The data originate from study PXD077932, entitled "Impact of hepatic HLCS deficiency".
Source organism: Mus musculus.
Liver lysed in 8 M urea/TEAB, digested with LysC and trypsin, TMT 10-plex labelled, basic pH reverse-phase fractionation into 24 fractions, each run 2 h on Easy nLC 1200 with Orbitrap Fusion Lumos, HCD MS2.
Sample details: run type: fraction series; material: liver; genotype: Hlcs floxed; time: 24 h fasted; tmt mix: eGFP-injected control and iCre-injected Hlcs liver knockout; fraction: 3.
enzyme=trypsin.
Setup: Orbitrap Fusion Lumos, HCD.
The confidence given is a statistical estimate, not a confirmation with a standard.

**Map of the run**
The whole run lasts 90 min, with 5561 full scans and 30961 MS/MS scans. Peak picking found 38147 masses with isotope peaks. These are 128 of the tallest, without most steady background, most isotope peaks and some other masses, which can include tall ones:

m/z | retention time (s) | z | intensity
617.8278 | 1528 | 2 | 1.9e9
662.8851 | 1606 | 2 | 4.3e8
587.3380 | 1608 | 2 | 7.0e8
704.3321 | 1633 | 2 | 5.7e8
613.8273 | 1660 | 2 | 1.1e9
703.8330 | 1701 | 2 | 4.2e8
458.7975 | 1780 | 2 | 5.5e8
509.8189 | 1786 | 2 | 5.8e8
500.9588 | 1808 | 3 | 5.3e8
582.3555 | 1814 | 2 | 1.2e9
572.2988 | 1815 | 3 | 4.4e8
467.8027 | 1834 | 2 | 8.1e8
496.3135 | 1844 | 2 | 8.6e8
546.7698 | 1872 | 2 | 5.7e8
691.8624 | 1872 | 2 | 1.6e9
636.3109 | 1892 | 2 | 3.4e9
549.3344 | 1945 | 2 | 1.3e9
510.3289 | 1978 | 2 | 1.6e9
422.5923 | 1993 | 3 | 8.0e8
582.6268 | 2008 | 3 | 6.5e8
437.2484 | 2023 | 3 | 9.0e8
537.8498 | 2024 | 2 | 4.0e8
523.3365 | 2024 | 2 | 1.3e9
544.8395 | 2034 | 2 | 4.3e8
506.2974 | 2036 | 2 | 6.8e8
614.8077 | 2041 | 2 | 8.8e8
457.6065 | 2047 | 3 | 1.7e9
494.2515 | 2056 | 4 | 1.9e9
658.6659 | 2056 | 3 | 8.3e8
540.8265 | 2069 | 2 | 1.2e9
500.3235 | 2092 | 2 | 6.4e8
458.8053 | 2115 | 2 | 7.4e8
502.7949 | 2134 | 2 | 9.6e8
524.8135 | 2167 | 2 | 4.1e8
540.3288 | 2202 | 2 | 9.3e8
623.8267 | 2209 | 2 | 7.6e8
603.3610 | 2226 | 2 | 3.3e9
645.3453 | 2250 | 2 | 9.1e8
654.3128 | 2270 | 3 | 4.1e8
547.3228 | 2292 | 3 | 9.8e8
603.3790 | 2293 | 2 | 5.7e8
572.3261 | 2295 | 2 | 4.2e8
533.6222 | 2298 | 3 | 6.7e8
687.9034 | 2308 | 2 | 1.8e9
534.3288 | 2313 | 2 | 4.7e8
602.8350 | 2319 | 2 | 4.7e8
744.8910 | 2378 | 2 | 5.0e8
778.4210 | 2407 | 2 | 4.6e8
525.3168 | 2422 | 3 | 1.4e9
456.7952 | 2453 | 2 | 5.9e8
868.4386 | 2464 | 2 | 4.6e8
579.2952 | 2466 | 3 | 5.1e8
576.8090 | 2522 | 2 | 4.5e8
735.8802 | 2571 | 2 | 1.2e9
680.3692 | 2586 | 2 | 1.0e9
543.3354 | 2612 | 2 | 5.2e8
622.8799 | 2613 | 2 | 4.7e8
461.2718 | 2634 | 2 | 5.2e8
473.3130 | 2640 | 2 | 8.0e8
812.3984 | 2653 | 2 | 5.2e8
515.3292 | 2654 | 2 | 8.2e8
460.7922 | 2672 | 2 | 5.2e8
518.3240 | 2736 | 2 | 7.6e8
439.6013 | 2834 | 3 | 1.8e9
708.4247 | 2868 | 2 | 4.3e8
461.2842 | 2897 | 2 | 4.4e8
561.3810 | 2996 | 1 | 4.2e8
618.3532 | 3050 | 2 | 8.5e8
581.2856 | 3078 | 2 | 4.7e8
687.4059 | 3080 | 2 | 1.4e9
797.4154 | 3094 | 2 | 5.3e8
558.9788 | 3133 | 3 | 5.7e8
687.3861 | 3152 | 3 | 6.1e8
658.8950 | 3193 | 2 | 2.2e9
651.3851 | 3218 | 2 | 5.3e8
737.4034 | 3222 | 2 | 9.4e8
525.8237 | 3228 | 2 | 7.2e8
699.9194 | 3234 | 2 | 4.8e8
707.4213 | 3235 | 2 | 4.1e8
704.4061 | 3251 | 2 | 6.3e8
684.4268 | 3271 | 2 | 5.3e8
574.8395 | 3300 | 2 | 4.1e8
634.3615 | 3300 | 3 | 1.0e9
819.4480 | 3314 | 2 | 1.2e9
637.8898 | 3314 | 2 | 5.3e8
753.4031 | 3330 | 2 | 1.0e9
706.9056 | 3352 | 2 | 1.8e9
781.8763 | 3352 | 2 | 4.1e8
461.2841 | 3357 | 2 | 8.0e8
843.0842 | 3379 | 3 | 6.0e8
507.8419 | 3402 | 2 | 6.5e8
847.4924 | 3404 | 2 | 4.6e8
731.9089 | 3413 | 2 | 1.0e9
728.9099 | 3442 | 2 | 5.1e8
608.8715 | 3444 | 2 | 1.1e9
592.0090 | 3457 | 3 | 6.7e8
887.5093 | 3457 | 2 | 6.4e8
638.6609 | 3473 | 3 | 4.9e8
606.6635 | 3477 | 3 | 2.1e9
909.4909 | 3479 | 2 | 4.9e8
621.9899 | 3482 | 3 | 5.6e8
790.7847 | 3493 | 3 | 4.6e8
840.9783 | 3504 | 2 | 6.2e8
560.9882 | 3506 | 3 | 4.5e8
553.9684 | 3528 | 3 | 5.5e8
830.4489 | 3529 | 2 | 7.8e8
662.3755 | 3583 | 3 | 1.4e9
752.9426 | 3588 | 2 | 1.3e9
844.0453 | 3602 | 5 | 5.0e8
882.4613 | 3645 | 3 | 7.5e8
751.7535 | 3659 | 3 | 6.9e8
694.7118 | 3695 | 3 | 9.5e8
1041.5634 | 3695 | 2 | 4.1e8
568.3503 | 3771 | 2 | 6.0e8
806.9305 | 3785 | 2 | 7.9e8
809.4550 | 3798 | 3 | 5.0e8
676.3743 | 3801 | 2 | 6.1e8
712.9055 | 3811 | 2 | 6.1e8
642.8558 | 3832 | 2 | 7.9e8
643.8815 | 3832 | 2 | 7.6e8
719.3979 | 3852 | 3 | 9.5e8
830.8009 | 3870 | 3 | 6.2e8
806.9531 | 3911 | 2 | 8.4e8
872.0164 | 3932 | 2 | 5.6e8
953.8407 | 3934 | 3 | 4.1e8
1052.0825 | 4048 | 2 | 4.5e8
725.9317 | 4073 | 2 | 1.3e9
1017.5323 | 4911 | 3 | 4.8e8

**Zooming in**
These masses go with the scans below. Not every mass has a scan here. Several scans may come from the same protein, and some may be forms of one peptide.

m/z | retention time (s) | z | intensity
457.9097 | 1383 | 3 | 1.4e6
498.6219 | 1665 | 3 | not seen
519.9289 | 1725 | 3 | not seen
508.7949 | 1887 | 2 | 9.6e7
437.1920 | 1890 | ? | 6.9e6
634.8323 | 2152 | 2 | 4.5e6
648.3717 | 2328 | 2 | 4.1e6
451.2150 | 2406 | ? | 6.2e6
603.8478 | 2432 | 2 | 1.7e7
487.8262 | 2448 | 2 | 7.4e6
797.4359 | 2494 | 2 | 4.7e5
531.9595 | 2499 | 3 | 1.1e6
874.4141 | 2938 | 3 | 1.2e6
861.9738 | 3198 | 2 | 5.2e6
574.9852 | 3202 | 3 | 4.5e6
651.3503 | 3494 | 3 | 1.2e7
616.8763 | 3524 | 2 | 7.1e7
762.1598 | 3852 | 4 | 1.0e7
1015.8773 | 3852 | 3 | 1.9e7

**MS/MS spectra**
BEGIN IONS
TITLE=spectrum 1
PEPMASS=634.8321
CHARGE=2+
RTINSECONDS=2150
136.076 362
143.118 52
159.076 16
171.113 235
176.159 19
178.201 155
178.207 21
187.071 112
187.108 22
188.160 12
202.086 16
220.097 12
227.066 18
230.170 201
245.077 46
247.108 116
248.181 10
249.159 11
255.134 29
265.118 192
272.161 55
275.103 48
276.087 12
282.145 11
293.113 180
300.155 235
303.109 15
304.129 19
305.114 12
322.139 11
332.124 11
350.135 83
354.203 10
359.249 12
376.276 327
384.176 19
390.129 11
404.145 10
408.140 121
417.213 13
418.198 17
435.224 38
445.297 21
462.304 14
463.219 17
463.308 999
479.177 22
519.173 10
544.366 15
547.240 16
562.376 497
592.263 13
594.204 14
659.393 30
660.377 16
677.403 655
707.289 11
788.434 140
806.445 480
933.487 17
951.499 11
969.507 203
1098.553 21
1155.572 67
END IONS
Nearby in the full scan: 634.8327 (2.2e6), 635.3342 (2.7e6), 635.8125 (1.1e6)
Shortlist:
1) LGEYEDVSK(+229.16): 0.99
Source protein: Tubulin-folding cofactor B (Tbcb, Q9D1E6)
Interpreted peaks: 136.076 [immonium Y], 143.118 [a2], 159.076 [internal GE-CO], 171.113 [b2], 187.071 [internal GE], 187.108 [internal VS], 227.066 [internal ED-H2O], 230.170 [tag ion], 245.077 [internal ED], 265.118 [internal EY-CO], 272.161 [a3], 275.103 [internal EY-H2O], 282.145 [b3-H2O], 293.113 [internal EY], 300.155 [b3], 332.124 [internal GEY-H2O], 350.135 [internal GEY], 359.249 [y1-NH3], 376.276 [y1], 390.129 [internal YED-H2O], 408.140 [internal YED], 435.224 [a4], 445.297 [y2-H2O], 463.219 [b4], 463.308 [y2], 479.177 [internal GEYE], 544.366 [y3-H2O], 562.376 [y3], 592.263 [b5], 659.393 [y4-H2O], 660.377 [y4-NH3], 677.403 [y4], 707.289 [b6], 788.434 [y5-H2O], 806.445 [y5], 951.499 [y6-H2O], 969.507 [y6], 1098.553 [y7], 1155.572 [y8]

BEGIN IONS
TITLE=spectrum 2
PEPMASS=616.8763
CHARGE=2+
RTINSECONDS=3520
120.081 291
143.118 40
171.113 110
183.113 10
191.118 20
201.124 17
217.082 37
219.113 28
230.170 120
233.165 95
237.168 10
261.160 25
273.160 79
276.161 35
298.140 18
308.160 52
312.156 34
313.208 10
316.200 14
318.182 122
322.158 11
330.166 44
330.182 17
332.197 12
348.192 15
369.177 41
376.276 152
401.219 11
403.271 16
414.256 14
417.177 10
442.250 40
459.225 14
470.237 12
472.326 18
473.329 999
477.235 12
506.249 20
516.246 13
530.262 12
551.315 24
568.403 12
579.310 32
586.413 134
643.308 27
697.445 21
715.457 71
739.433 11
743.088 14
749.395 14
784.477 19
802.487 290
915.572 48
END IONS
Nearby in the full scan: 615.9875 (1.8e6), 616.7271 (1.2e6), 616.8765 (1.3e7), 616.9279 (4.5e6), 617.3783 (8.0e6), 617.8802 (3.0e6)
Shortlist:
1) VAFISELPK(+229.16): 0.99
Source protein: Acyl-coenzyme A synthetase ACSM5, mitochondrial (Acsm5, Q8BGA8)
Interpreted peaks: 120.081 [immonium F], 143.118 [a2], 171.113 [b2], 183.113 [internal IS-H2O], 191.118 [internal AF-CO], 201.124 [internal IS], 217.082 [internal SE], 219.113 [internal AF], 230.170 [tag ion], 233.165 [internal FI-CO], 261.160 [internal FI], 312.156 [internal ISE-H2O], 318.182 [b3], 330.166 [internal ISE], 330.182 [internal FIS-H2O], 332.197 [internal AFI], 348.192 [internal FIS], 376.276 [y1], 473.329 [y2], 477.235 [internal FISE], 568.403 [y3-H2O], 586.413 [y3], 697.445 [y4-H2O], 715.457 [y4], 784.477 [y5-H2O], 802.487 [y5], 915.572 [y6]

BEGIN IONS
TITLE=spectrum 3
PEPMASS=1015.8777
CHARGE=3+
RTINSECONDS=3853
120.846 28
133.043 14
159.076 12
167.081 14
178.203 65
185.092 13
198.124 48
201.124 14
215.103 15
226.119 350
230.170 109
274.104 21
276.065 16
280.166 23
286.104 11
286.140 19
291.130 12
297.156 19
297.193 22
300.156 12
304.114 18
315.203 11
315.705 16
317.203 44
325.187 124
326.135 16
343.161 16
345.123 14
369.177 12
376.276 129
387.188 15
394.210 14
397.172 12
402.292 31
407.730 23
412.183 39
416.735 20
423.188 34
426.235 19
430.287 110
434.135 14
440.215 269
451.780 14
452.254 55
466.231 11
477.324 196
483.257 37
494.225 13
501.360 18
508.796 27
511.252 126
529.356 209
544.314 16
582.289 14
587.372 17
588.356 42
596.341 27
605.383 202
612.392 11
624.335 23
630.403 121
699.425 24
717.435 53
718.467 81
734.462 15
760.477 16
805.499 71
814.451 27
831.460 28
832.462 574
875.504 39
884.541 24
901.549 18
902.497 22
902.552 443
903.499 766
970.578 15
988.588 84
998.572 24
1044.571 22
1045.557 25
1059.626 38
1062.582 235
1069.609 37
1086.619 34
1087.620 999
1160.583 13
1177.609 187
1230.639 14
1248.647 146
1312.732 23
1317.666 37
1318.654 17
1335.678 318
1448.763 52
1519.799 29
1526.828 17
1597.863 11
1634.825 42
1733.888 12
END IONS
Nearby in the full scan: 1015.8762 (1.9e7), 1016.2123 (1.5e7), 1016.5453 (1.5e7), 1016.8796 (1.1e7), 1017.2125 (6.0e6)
Shortlist:
1) (+229.16)-SIVTSDALAPQVDAISADC(+57.02)PSLQTK(+229.16): 0.99
Source protein: Acyl-coenzyme A synthetase ACSM5, mitochondrial (Acsm5, Q8BGA8)
Interpreted peaks: 133.043 [immonium C(cam)], 159.076 [internal SA], 167.081 [internal PS-H2O], 185.092 [internal PS], 198.124 [internal PQ-CO], 201.124 [internal VT], 215.103 [internal VD], 226.119 [internal PQ], 230.170 [tag ion], 274.104 [internal SDA], 276.065 [internal DC(+57.02)], 286.104 [internal TSD-H2O], 286.140 [internal VDA], 297.156 [internal APQ], 300.156 [internal DAL], 304.114 [internal TSD], 317.203 [b1], 325.187 [internal PQV], 343.161 [internal QVD], 345.123 [internal C(+57.02)PS], 376.276 [y1], 387.188 [internal SDAL], 402.292 [a2], 426.235 [internal PSLQ], 430.287 [b2], 434.135 [internal SADC(+57.02)], 440.215 [internal PQVD], 451.780 [y6++], 477.324 [y2], 501.360 [a3], 511.252 [internal PQVDA], 529.356 [b3], 587.372 [y3-H2O], 588.356 [y3-NH3], 605.383 [y3], 612.392 [b4-H2O], 624.335 [internal PQVDAI], 630.403 [b4], 699.425 [b5-H2O], 717.435 [b5], 718.467 [y4], 805.499 [y5], 814.451 [b6-H2O], 832.462 [b6], 875.504 [a7], 884.541 [y6-H2O], 902.552 [y6], 903.499 [b7], 998.572 [b8-H2O], 1044.571 [y7-H2O], 1045.557 [y7-NH3], 1059.626 [a9], 1062.582 [y7], 1069.609 [b9-H2O], 1087.620 [b9], 1160.583 [y8-NH3], 1177.609 [y8], 1230.639 [y9-H2O], 1248.647 [y9], 1312.732 [b11], 1317.666 [y10-H2O], 1318.654 [y10-NH3], 1335.678 [y10], 1448.763 [y11], 1519.799 [y12], 1526.828 [b13], 1597.863 [b14], 1634.825 [y13], 1733.888 [y14]

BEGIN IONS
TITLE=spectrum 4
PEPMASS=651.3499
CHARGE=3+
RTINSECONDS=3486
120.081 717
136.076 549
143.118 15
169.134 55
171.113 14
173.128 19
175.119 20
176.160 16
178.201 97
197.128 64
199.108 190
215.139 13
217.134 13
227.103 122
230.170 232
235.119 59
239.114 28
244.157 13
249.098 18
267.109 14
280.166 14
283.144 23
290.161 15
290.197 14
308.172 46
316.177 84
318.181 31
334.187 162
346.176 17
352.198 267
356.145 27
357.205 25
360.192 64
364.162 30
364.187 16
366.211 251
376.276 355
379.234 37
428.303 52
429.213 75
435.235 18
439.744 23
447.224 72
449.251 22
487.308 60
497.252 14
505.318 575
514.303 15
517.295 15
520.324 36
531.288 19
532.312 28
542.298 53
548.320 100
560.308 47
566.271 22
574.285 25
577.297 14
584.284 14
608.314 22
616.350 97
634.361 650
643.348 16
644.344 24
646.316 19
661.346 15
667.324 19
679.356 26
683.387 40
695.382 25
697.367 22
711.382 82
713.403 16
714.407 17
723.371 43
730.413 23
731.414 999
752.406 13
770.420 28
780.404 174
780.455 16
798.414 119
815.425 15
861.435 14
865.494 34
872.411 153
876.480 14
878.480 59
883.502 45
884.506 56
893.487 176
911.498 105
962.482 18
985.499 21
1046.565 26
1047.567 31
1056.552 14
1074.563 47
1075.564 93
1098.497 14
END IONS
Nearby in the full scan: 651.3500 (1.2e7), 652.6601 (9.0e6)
Shortlist:
1) ITHPVYSLYFPEEK(+229.16): 0.99
Source protein: Translocation protein SEC63 homolog (Sec63, Q8VHE0)
Interpreted peaks: 120.081 [immonium F], 136.076 [immonium Y], 197.128 [b2-H2O], 199.108 [internal PE-CO], 215.139 [b2], 227.103 [internal PE], 230.170 [tag ion], 235.119 [internal HP], 239.114 [internal TH], 244.157 [y2-H2O++], 334.187 [b3-H2O], 346.176 [internal YSL-H2O], 352.198 [b3], 356.145 [internal PEE], 357.205 [y4-H2O++], 360.192 [internal PVY], 364.187 [internal YSL], 366.211 [y4++], 376.276 [y1], 435.235 [internal THPV], 439.744 [y5++], 447.224 [internal PVYS], 449.251 [b4], 487.308 [y2-H2O], 497.252 [internal HPVY], 505.318 [y2], 520.324 [a5], 548.320 [b5], 560.308 [internal PVYSL], 616.350 [y3-H2O], 634.361 [y3], 683.387 [a6], 711.382 [b6], 713.403 [y4-H2O], 723.371 [internal PVYSLY], 731.414 [y4], 752.406 [y10++], 770.420 [a7], 780.404 [b7-H2O], 798.414 [b7], 878.480 [y5], 883.502 [a8], 893.487 [b8-H2O], 911.498 [b8], 1046.565 [a9], 1047.567 [a9 M+1], 1056.552 [b9-H2O], 1074.563 [b9]

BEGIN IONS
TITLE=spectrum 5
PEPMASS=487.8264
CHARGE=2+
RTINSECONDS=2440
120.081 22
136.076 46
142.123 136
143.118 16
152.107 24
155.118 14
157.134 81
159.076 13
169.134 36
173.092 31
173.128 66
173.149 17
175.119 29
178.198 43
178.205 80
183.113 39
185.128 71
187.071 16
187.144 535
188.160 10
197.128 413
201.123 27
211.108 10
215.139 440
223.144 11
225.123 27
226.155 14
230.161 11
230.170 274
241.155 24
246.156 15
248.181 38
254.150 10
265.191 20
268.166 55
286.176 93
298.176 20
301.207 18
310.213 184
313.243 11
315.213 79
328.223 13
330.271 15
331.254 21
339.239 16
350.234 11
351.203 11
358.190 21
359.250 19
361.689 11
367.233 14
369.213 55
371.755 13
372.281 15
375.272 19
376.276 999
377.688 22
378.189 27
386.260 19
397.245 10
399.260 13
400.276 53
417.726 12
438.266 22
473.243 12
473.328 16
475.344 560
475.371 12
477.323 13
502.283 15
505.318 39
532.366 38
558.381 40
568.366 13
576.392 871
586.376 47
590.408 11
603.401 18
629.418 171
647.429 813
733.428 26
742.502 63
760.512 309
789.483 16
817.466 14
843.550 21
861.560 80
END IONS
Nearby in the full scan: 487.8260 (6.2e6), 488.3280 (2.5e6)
Shortlist:
1) ITLATVK(+229.16): 0.99
Source protein: Dual specificity mitogen-activated protein kinase kinase 4 (Map2k4, P47809)
Interpreted peaks: 157.134 [internal LA-CO], 173.092 [internal AT], 173.128 [internal TV-CO], 183.113 [internal TV-H2O], 185.128 [internal LA], 187.144 [a2], 197.128 [b2-H2O], 201.123 [internal TV], 215.139 [b2], 230.170 [tag ion], 268.166 [internal TLA-H2O], 286.176 [internal TLA], 310.213 [b3-H2O], 315.213 [y4-H2O++], 328.223 [b3], 359.250 [y1-NH3], 371.755 [y5-H2O++], 376.276 [y1], 399.260 [b4], 475.344 [y2], 558.381 [y3-H2O], 576.392 [y3], 629.418 [y4-H2O], 647.429 [y4], 742.502 [y5-H2O], 760.512 [y5], 843.550 [y6-H2O], 861.560 [y6]

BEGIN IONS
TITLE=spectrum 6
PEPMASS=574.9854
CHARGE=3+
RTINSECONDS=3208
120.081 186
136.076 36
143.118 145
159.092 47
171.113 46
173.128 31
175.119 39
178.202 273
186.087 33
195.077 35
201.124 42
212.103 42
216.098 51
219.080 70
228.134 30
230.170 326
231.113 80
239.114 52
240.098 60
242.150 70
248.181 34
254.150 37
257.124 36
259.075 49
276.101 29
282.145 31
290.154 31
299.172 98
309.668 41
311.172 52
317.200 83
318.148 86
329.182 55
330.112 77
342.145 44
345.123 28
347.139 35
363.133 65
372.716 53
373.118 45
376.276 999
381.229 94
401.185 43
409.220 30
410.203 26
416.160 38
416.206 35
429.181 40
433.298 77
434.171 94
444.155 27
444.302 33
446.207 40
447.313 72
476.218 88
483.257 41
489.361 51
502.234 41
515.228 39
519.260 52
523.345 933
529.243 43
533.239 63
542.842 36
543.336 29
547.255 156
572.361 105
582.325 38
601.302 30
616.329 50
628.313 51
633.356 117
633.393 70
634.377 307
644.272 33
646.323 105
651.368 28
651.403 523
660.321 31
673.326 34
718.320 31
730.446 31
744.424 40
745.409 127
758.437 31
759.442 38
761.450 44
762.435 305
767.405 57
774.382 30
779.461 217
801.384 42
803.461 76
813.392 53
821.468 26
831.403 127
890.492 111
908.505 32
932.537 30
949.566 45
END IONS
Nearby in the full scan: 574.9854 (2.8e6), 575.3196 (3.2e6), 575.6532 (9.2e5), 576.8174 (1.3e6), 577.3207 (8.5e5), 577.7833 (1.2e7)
Shortlist:
1) LSQM(+15.99)AVQGLQQFK(+229.16): 0.99
Source protein: Translocation protein SEC63 homolog (Sec63, Q8VHE0)
Interpreted peaks: 120.081 [immonium F], 143.118 [internal AV-CO], 171.113 [internal AV], 173.128 [a2], 186.087 [internal QG], 201.124 [b2], 216.098 [internal SQ], 219.080 [internal M(+15.99)A], 228.134 [internal VQ], 230.170 [tag ion], 242.150 [internal LQ], 257.124 [internal QQ], 276.101 [internal QM(+15.99)], 299.172 [internal AVQ], 311.172 [b3-H2O], 318.148 [internal M(+15.99)AV], 329.182 [b3], 345.123 [internal SQM(+15.99)-H2O], 347.139 [internal QM(+15.99)A], 363.133 [internal SQM(+15.99)], 376.276 [y1], 434.171 [internal SQM(+15.99)A], 446.207 [internal QM(+15.99)AV], 476.218 [b4], 483.257 [b5-CH4SO], 519.260 [a5], 523.345 [y2], 529.243 [b5-H2O], 547.255 [b5], 582.325 [b6-CH4SO], 628.313 [b6-H2O], 633.393 [y3-H2O], 634.377 [y3-NH3], 646.323 [b6], 651.403 [y3], 761.450 [y4-H2O], 762.435 [y4-NH3], 767.405 [b8-CH4SO], 774.382 [b7], 779.461 [y4], 813.392 [b8-H2O], 831.403 [b8], 932.537 [y6-NH3], 949.566 [y6]

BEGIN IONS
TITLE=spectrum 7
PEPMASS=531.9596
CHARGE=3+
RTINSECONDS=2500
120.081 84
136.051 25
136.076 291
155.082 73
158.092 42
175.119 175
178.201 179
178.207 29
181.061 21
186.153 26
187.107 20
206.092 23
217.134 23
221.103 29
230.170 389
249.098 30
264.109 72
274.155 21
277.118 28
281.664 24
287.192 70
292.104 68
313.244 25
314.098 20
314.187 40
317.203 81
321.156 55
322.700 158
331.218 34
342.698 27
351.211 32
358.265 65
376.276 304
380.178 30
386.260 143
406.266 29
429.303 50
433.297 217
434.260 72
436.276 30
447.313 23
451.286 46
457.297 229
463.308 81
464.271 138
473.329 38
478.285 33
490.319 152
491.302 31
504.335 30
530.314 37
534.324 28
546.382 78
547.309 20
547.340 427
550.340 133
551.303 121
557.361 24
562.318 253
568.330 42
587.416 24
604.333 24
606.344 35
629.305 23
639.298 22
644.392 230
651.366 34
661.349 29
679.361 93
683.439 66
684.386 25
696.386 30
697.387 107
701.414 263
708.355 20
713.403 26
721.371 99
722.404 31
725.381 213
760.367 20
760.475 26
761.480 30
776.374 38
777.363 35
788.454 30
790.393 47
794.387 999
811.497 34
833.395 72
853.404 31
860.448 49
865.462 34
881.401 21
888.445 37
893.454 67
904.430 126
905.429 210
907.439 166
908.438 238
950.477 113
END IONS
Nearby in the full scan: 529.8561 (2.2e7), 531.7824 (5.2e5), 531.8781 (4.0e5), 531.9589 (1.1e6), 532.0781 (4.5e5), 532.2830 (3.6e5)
Shortlist:
1) (+229.16)-SFSQDVGPGNK(+229.16): 0.99
Source protein: Myeloid-derived growth factor (Mydgf, Q9CPT4)
Interpreted peaks: 120.081 [immonium F], 230.170 [tag ion], 314.187 [y4-NH3++], 317.203 [b1], 322.700 [y4++], 342.698 [y5-NH3++], 351.211 [y5++], 358.265 [y1-H2O], 376.276 [y1], 436.276 [a2], 464.271 [b2], 490.319 [y2], 530.314 [y3-NH3], 547.340 [y3], 551.303 [b3], 644.392 [y4], 651.366 [a4], 661.349 [b4-H2O], 679.361 [b4], 684.386 [y5-NH3], 701.414 [y5], 776.374 [b5-H2O], 777.363 [b5-NH3], 794.387 [b5], 865.462 [a6], 893.454 [b6], 950.477 [b7]

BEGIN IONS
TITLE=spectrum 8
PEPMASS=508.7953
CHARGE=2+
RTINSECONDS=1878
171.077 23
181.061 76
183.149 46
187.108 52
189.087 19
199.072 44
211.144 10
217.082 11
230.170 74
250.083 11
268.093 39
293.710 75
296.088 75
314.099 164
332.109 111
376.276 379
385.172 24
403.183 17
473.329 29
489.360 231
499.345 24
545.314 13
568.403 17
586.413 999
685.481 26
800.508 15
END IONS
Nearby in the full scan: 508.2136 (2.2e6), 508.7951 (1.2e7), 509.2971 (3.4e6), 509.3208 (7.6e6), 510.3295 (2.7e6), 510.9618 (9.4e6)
Shortlist:
1) ESDVPLK(+229.16): 0.99
Source protein: Myeloid-derived growth factor (Mydgf, Q9CPT4)
Interpreted peaks: 183.149 [internal PL-CO], 189.087 [a2], 199.072 [b2-H2O], 211.144 [internal PL], 217.082 [b2], 230.170 [tag ion], 314.099 [b3-H2O], 332.109 [b3], 376.276 [y1], 489.360 [y2], 568.403 [y3-H2O], 586.413 [y3], 685.481 [y4], 800.508 [y5]

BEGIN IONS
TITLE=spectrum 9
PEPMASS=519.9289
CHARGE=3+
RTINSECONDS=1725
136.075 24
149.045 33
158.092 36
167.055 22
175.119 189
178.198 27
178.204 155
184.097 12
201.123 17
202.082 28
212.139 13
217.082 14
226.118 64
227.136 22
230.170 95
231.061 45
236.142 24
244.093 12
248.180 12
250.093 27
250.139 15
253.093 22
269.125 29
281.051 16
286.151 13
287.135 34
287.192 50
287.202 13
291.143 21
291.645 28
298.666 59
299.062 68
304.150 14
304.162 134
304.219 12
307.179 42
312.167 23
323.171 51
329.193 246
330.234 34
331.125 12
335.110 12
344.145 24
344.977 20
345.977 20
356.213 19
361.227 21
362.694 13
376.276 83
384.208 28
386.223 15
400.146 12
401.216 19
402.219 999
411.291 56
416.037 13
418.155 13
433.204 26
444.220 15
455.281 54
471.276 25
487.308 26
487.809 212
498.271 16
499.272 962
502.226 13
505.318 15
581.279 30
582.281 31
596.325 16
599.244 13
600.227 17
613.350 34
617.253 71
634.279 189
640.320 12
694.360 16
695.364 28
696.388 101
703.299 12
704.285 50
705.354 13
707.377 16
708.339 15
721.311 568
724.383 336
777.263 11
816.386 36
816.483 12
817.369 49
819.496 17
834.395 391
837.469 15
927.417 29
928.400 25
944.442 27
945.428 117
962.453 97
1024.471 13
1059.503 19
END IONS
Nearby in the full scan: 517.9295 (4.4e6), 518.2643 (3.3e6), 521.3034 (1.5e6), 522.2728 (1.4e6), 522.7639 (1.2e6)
Shortlist:
1) (+229.16)-GDPPQLSNSEER: 0.99
Source protein: Dual specificity mitogen-activated protein kinase kinase 4 (Map2k4, P47809)
Interpreted peaks: 158.092 [y1-NH3], 175.119 [y1], 201.123 [internal LS], 202.082 [internal SN], 217.082 [internal SE], 226.118 [internal PQ], 230.170 [tag ion], 286.151 [y2-H2O], 287.135 [y2-NH3], 287.192 [b1], 304.162 [y2], 323.171 [internal PPQ], 331.125 [internal NSE], 384.208 [b2-H2O], 402.219 [b2], 418.155 [internal SNSE], 433.204 [y3], 471.276 [a3], 499.272 [b3], 502.226 [y4-H2O], 596.325 [b4], 617.253 [y5-NH3], 634.279 [y5], 696.388 [a5], 703.299 [y6-H2O], 704.285 [y6-NH3], 721.311 [y6], 724.383 [b5], 816.386 [y7-H2O], 817.369 [y7-NH3], 834.395 [y7], 837.469 [b6], 944.442 [y8-H2O], 945.428 [y8-NH3], 962.453 [y8], 1059.503 [y9]

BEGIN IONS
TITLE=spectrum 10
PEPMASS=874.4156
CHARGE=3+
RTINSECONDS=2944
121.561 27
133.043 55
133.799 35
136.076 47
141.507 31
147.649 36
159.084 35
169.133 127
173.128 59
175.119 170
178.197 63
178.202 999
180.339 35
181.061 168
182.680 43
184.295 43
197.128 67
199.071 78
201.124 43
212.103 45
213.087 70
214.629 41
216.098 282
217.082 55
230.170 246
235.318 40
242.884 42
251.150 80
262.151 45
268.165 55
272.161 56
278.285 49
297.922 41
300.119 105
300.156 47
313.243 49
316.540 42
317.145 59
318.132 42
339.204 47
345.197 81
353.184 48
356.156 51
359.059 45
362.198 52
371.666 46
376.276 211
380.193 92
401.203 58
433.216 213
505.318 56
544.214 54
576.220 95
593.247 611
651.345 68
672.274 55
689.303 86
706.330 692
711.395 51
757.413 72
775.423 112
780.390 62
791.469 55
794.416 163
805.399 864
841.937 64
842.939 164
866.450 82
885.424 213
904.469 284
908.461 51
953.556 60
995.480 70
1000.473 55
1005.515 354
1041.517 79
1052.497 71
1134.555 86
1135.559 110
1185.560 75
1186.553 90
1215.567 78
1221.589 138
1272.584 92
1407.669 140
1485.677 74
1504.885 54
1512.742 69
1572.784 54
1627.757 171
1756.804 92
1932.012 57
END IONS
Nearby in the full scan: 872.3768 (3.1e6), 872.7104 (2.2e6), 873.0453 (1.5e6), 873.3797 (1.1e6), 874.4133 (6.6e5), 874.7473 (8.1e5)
Shortlist:
1) SQTGLELHEGYGQSETVVIC(+57.02)GNSR: 0.99
Source protein: Acyl-coenzyme A synthetase ACSM5, mitochondrial (Acsm5, Q8BGA8)
Interpreted peaks: 133.043 [immonium C(cam)], 136.076 [immonium Y], 173.128 [internal TV-CO], 175.119 [y1], 199.071 [b2-NH3], 201.124 [internal TV], 216.098 [b2], 217.082 [internal SE], 251.150 [internal LH], 262.151 [y2], 272.161 [internal TGL], 300.119 [b3-NH3], 300.156 [internal GLE], 317.145 [b3], 318.132 [internal SET], 356.156 [b4-H2O], 380.193 [internal ELH], 401.203 [internal TGLE], 433.216 [y4], 576.220 [y5-NH3], 593.247 [y5], 689.303 [y6-NH3], 706.330 [y6], 805.399 [y7], 904.469 [y8], 995.480 [b9], 1005.515 [y9], 1052.497 [b10], 1134.555 [y10], 1135.559 [y10 M+1], 1215.567 [b11], 1221.589 [y11], 1272.584 [b12]

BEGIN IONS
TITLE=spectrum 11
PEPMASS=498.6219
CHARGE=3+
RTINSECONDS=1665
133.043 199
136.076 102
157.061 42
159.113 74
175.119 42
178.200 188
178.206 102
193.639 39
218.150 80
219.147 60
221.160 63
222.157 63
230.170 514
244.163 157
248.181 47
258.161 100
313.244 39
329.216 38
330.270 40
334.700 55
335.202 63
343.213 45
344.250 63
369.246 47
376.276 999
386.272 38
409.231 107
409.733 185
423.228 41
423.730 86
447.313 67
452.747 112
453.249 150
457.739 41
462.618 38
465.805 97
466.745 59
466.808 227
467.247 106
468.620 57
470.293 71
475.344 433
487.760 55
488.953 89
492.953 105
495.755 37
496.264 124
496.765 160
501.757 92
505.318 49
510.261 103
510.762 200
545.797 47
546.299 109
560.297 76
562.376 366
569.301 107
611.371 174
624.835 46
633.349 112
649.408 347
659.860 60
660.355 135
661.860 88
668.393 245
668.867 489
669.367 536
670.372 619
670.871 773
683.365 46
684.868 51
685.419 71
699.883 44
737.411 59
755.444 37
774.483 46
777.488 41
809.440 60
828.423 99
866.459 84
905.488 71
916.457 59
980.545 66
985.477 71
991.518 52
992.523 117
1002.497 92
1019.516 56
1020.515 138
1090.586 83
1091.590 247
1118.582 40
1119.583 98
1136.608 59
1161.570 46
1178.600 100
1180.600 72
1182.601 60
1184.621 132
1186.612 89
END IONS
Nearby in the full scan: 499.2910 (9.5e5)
Shortlist:
1) (+229.16)-RELGC(+57.02)SSVK(+229.16): 0.99
Source protein: Ketosamine-3-kinase (Fn3krp, Q8K274)
Interpreted peaks: 133.043 [immonium C(cam)], 193.639 [b1++], 230.170 [tag ion], 258.161 [b2++], 334.700 [b4-NH3++], 343.213 [b4++], 376.276 [y1], 386.272 [b1], 423.228 [b5++], 457.739 [b6-H2O++], 466.745 [b6++], 475.344 [y2], 510.261 [b7++], 545.797 [y8-H2O++], 562.376 [y3], 611.371 [b3-NH3], 649.408 [y4], 668.393 [b4-NH3], 685.419 [b4], 809.440 [y5], 828.423 [b5-NH3], 866.459 [y6], 991.518 [a7], 1019.516 [b7], 1090.586 [y8-H2O], 1118.582 [b8]

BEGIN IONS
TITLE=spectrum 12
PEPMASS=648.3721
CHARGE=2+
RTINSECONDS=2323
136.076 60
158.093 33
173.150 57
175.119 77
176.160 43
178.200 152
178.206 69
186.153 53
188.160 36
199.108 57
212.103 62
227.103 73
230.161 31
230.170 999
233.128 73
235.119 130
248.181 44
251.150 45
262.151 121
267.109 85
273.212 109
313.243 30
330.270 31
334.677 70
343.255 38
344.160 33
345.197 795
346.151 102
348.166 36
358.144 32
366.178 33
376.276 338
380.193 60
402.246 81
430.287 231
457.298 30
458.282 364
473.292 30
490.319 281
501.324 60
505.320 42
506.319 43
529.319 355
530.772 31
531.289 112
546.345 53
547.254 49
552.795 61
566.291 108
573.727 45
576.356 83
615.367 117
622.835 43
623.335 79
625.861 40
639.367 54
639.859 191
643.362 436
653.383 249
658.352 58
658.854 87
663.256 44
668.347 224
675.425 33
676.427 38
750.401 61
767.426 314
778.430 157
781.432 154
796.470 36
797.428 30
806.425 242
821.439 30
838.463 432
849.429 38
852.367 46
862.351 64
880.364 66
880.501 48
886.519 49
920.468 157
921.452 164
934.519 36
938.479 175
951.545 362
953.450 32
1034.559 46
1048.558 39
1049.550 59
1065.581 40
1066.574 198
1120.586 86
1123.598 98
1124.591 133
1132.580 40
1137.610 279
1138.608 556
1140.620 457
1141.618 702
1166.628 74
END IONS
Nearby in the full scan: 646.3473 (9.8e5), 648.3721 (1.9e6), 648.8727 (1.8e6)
Shortlist:
1) (+229.16)-DIANYNK(+229.16): 0.99
Source protein: Transmembrane 9 superfamily member 4 (Tm9sf4, Q8BH24)
Interpreted peaks: 136.076 [immonium Y], 230.170 [tag ion], 345.197 [b1], 376.276 [y1], 430.287 [a2], 458.282 [b2], 473.292 [y2-NH3], 490.319 [y2], 501.324 [a3], 529.319 [b3], 615.367 [a4], 639.367 [precursor-H2O++], 639.859 [precursor-NH3++], 643.362 [b4], 653.383 [y3], 750.401 [y4-NH3], 767.426 [y4], 778.430 [a5], 806.425 [b5], 821.439 [y5-NH3], 838.463 [y5], 920.468 [b6], 934.519 [y6-NH3], 951.545 [y6]

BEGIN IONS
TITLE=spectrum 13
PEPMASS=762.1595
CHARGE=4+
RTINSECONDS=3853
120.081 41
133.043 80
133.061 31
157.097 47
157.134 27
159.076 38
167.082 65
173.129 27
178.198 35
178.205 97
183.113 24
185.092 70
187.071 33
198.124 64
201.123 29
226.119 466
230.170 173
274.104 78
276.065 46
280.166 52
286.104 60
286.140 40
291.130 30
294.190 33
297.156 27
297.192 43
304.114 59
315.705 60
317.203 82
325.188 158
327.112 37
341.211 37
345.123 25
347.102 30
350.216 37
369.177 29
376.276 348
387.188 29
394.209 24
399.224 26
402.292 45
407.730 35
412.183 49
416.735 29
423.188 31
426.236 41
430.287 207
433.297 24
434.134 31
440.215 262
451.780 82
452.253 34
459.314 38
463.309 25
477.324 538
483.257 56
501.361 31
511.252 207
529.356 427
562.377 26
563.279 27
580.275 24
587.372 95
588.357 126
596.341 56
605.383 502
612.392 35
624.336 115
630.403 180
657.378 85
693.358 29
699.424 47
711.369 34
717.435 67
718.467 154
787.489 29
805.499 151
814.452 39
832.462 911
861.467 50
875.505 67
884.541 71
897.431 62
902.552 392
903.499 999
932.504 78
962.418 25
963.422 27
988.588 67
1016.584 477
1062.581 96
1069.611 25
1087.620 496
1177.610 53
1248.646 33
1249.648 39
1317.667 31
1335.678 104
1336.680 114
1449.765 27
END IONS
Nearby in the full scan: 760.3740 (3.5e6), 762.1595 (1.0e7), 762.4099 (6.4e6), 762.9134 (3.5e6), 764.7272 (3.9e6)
Same neutral mass as scan 3, at another charge and at about the same time. The peaks in common include scan 3's y4, y5, y6, y6++, y7, y8, y9 and y10.
Shortlist:
1) (+229.16)-SIVTSDALAPQVDAISADC(+57.02)PSLQTK(+229.16): 0.99
Source protein: Acyl-coenzyme A synthetase ACSM5, mitochondrial (Acsm5, Q8BGA8)
Interpreted peaks: 133.043 [immonium C(cam)], 157.097 [internal PS-CO], 159.076 [internal SA], 167.082 [internal PS-H2O], 173.129 [internal VT-CO], 183.113 [internal VT-H2O], 185.092 [internal PS], 187.071 [internal DA], 198.124 [internal PQ-CO], 201.123 [internal VT], 226.119 [internal PQ], 230.170 [tag ion], 274.104 [internal SDA], 276.065 [internal DC(+57.02)], 286.104 [internal TSD-H2O], 286.140 [internal VDA], 294.190 [y3-H2O++], 297.156 [internal APQ], 304.114 [internal TSD], 317.203 [b1], 325.188 [internal PQV], 327.112 [internal C(+57.02)PS-H2O], 345.123 [internal C(+57.02)PS], 347.102 [internal ADC(+57.02)], 376.276 [y1], 387.188 [internal SDAL], 399.224 [internal VDAI], 402.292 [a2], 426.236 [internal PSLQ], 430.287 [b2], 434.134 [internal SADC(+57.02)], 440.215 [internal PQVD], 451.780 [y6++], 459.314 [y2-H2O], 477.324 [y2], 501.361 [a3], 511.252 [internal PQVDA], 529.356 [b3], 587.372 [y3-H2O], 588.357 [y3-NH3], 605.383 [y3], 612.392 [b4-H2O], 624.336 [internal PQVDAI], 630.403 [b4], 699.424 [b5-H2O], 717.435 [b5], 718.467 [y4], 787.489 [y5-H2O], 805.499 [y5], 814.452 [b6-H2O], 832.462 [b6], 875.505 [a7], 884.541 [y6-H2O], 902.552 [y6], 903.499 [b7], 988.588 [a8], 1016.584 [b8], 1062.581 [y7], 1069.611 [b9-H2O], 1087.620 [b9], 1177.610 [y8], 1248.646 [y9], 1249.648 [y9 M+1], 1317.667 [y10-H2O], 1335.678 [y10], 1336.680 [y10 M+1]
Probable co-eluting peptide: (+229.16)-AELNFGAITLNSM(+15.99)DATSER, 3+, precursor 762.38. Ions: 563.279 [y5], 657.378 [b4], 861.467 [b6], 932.504 [b7]

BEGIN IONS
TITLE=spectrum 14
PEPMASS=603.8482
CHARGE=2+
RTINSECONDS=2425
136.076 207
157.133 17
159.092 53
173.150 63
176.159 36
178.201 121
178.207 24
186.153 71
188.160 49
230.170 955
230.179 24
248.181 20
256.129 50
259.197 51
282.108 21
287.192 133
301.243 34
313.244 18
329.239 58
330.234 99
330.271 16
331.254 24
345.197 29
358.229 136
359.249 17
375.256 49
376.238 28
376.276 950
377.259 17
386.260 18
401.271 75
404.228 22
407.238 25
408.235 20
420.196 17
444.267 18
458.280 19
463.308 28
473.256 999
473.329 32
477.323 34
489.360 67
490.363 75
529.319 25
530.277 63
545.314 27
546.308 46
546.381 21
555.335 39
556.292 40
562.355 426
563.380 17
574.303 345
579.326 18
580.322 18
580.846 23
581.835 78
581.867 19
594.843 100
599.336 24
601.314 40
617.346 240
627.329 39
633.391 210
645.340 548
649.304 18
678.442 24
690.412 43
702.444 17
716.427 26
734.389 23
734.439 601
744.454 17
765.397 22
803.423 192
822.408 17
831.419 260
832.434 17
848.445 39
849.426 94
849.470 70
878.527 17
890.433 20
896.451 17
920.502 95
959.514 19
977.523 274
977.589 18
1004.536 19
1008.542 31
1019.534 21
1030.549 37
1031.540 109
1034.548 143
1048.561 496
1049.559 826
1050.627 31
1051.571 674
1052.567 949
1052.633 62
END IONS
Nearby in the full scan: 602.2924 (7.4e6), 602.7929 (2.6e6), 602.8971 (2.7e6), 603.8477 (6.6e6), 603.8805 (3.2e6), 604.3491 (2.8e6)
Shortlist:
1) (+229.16)-GADTAWK(+229.16): 0.99
Source protein: Large ribosomal subunit protein mL62 (Mrpl58, Q8R035)
Interpreted peaks: 159.092 [immonium W], 230.170 [tag ion], 259.197 [a1], 287.192 [b1], 330.234 [a2], 358.229 [b2], 359.249 [y1-NH3], 376.276 [y1], 473.256 [b3], 546.308 [a4], 556.292 [b4-H2O], 562.355 [y2], 574.303 [b4], 594.843 [precursor-H2O++], 617.346 [a5], 627.329 [b5-H2O], 633.391 [y3], 645.340 [b5], 716.427 [y4-H2O], 734.439 [y4], 803.423 [a6], 831.419 [b6], 832.434 [y5-NH3], 849.470 [y5], 920.502 [y6]

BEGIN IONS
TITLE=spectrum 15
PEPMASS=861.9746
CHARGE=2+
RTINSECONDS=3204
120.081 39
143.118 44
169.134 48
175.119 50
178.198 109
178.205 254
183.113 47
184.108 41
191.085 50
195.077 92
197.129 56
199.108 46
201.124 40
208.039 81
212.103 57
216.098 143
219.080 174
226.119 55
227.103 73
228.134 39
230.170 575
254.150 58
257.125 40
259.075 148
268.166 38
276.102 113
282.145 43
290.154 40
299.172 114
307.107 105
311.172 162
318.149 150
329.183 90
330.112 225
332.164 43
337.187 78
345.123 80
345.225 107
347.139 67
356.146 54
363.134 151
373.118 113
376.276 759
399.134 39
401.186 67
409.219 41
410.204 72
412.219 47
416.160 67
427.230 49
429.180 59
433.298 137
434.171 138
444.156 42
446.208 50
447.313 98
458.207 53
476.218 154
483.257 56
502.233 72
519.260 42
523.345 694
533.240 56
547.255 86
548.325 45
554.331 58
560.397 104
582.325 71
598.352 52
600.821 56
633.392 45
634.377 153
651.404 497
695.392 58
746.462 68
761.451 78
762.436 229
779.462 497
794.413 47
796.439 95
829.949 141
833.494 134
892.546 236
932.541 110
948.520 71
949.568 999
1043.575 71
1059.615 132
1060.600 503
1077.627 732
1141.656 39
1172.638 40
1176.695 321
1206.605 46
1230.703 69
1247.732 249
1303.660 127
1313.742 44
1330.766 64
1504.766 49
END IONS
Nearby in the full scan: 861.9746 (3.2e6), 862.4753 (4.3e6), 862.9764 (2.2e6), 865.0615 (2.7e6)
Same neutral mass as scan 6, in a different charge state and at about the same time. Shared peaks include scan 6's b3, b4, b5, y1, y2, y3, y4 and y6.
Shortlist:
1) LSQM(+15.99)AVQGLQQFK(+229.16): 0.99
Source protein: Translocation protein SEC63 homolog (Sec63, Q8VHE0)
Interpreted peaks: 120.081 [immonium F], 183.113 [b2-H2O], 191.085 [internal M(+15.99)A-CO], 201.124 [b2], 216.098 [internal SQ], 219.080 [internal M(+15.99)A], 228.134 [internal VQ], 230.170 [tag ion], 257.125 [internal QQ], 276.102 [internal QM(+15.99)], 299.172 [internal AVQ], 311.172 [b3-H2O], 318.149 [internal M(+15.99)AV], 329.183 [b3], 345.123 [internal SQM(+15.99)-H2O], 347.139 [internal QM(+15.99)A], 363.134 [internal SQM(+15.99)], 376.276 [y1], 412.219 [b4-CH4SO], 427.230 [internal QGLQ], 434.171 [internal SQM(+15.99)A], 446.208 [internal QM(+15.99)AV], 458.207 [b4-H2O], 476.218 [b4], 483.257 [b5-CH4SO], 519.260 [a5], 523.345 [y2], 547.255 [b5], 582.325 [b6-CH4SO], 633.392 [y3-H2O], 634.377 [y3-NH3], 651.404 [y3], 761.451 [y4-H2O], 762.436 [y4-NH3], 779.462 [y4], 892.546 [y5], 932.541 [y6-NH3], 949.568 [y6], 1060.600 [y7-NH3], 1077.627 [y7], 1176.695 [y8], 1230.703 [y9-NH3], 1247.732 [y9], 1330.766 [y10-CH4SO]

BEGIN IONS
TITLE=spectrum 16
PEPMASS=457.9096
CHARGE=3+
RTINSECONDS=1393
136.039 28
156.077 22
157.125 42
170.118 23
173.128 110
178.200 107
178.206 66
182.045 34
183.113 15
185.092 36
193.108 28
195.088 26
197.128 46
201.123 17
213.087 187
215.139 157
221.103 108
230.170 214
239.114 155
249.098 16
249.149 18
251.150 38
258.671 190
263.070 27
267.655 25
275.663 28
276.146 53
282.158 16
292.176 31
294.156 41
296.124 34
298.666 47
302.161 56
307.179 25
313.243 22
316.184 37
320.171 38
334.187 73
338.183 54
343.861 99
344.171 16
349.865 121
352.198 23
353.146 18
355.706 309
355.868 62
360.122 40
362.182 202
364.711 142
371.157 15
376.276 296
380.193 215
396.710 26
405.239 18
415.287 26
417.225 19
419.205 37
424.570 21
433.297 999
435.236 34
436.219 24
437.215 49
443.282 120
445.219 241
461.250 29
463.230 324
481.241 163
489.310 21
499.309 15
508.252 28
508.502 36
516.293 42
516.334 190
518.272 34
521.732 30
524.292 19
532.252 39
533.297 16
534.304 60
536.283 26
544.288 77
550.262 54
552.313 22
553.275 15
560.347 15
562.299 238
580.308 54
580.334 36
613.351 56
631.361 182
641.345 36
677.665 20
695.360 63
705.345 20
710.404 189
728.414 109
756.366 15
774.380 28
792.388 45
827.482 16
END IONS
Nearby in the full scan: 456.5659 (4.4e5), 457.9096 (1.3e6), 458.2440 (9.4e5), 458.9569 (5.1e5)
Shortlist:
1) EIHTVPDM(+15.99)GK(+229.16): 0.99
Source protein: Serine/threonine-protein phosphatase 2A activator (Ptpa, P58389)
Interpreted peaks: 215.139 [a2], 230.170 [tag ion], 282.158 [y3-NH3++], 320.171 [internal HTV-H2O], 338.183 [internal HTV], 352.198 [a3], 360.122 [internal PDM(+15.99)], 362.182 [b3-H2O], 364.711 [y5-CH4SO++], 376.276 [y1], 380.193 [b3], 396.710 [y5++], 415.287 [y2-H2O], 433.297 [y2], 435.236 [internal HTVP], 463.230 [b4-H2O], 481.241 [b4], 516.334 [y3-CH4SO], 552.313 [a5], 562.299 [b5-H2O], 580.308 [b5], 580.334 [y3], 631.361 [y4-CH4SO], 695.360 [y4], 728.414 [y5-CH4SO], 774.380 [b7-H2O], 792.388 [b7], 827.482 [y6-CH4SO]

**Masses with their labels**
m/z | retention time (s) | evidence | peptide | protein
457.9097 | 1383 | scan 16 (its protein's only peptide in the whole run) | EIHTVPDM(+15.99)GK(+229.16) | Ptpa (rests on one peptide)
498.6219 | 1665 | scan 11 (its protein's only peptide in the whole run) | (+229.16)-RELGC(+57.02)SSVK(+229.16) | Fn3krp (rests on one peptide)
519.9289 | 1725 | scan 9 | (+229.16)-GDPPQLSNSEER | Map2k4
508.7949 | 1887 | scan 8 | ESDVPLK(+229.16) | Mydgf
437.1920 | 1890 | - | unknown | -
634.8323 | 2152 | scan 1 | LGEYEDVSK(+229.16) | Tbcb
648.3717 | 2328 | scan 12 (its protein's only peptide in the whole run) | (+229.16)-DIANYNK(+229.16) | Tm9sf4 (rests on one peptide)
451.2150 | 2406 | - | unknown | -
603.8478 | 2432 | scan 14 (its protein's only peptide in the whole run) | (+229.16)-GADTAWK(+229.16) | Mrpl58 (rests on one peptide)
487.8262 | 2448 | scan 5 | ITLATVK(+229.16) | Map2k4
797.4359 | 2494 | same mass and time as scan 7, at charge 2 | (+229.16)-SFSQDVGPGNK(+229.16) | Mydgf
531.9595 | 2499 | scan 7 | (+229.16)-SFSQDVGPGNK(+229.16) | Mydgf
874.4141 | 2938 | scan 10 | SQTGLELHEGYGQSETVVIC(+57.02)GNSR | Acsm5
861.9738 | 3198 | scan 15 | LSQM(+15.99)AVQGLQQFK(+229.16) | Sec63
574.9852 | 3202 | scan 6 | LSQM(+15.99)AVQGLQQFK(+229.16) | Sec63
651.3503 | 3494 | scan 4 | ITHPVYSLYFPEEK(+229.16) | Sec63
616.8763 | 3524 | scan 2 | VAFISELPK(+229.16) | Acsm5
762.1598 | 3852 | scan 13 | (+229.16)-SIVTSDALAPQVDAISADC(+57.02)PSLQTK(+229.16) | Acsm5
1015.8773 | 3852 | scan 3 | (+229.16)-SIVTSDALAPQVDAISADC(+57.02)PSLQTK(+229.16) | Acsm5

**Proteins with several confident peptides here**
- Scans 2, 3, 10 and 13: 3 peptides of Acyl-coenzyme A synthetase ACSM5, mitochondrial (Acsm5, Q8BGA8). These scans cover residues 164-188, 359-382 and 552-560 of its 578 residues.
- Scans 4, 6 and 15: 2 peptides of Translocation protein SEC63 homolog (Sec63, Q8VHE0). These scans cover residues 369-381 and 634-647 of its 760 residues.
- Scans 5 and 9: 2 peptides of Dual specificity mitogen-activated protein kinase kinase 4 (Map2k4, P47809). These scans cover residues 206-212 and 321-332 of its 397 residues.
- Scans 7 and 8: 2 peptides of Myeloid-derived growth factor (Mydgf, Q9CPT4). These scans cover residues 43-53 and 124-130 of its 166 residues.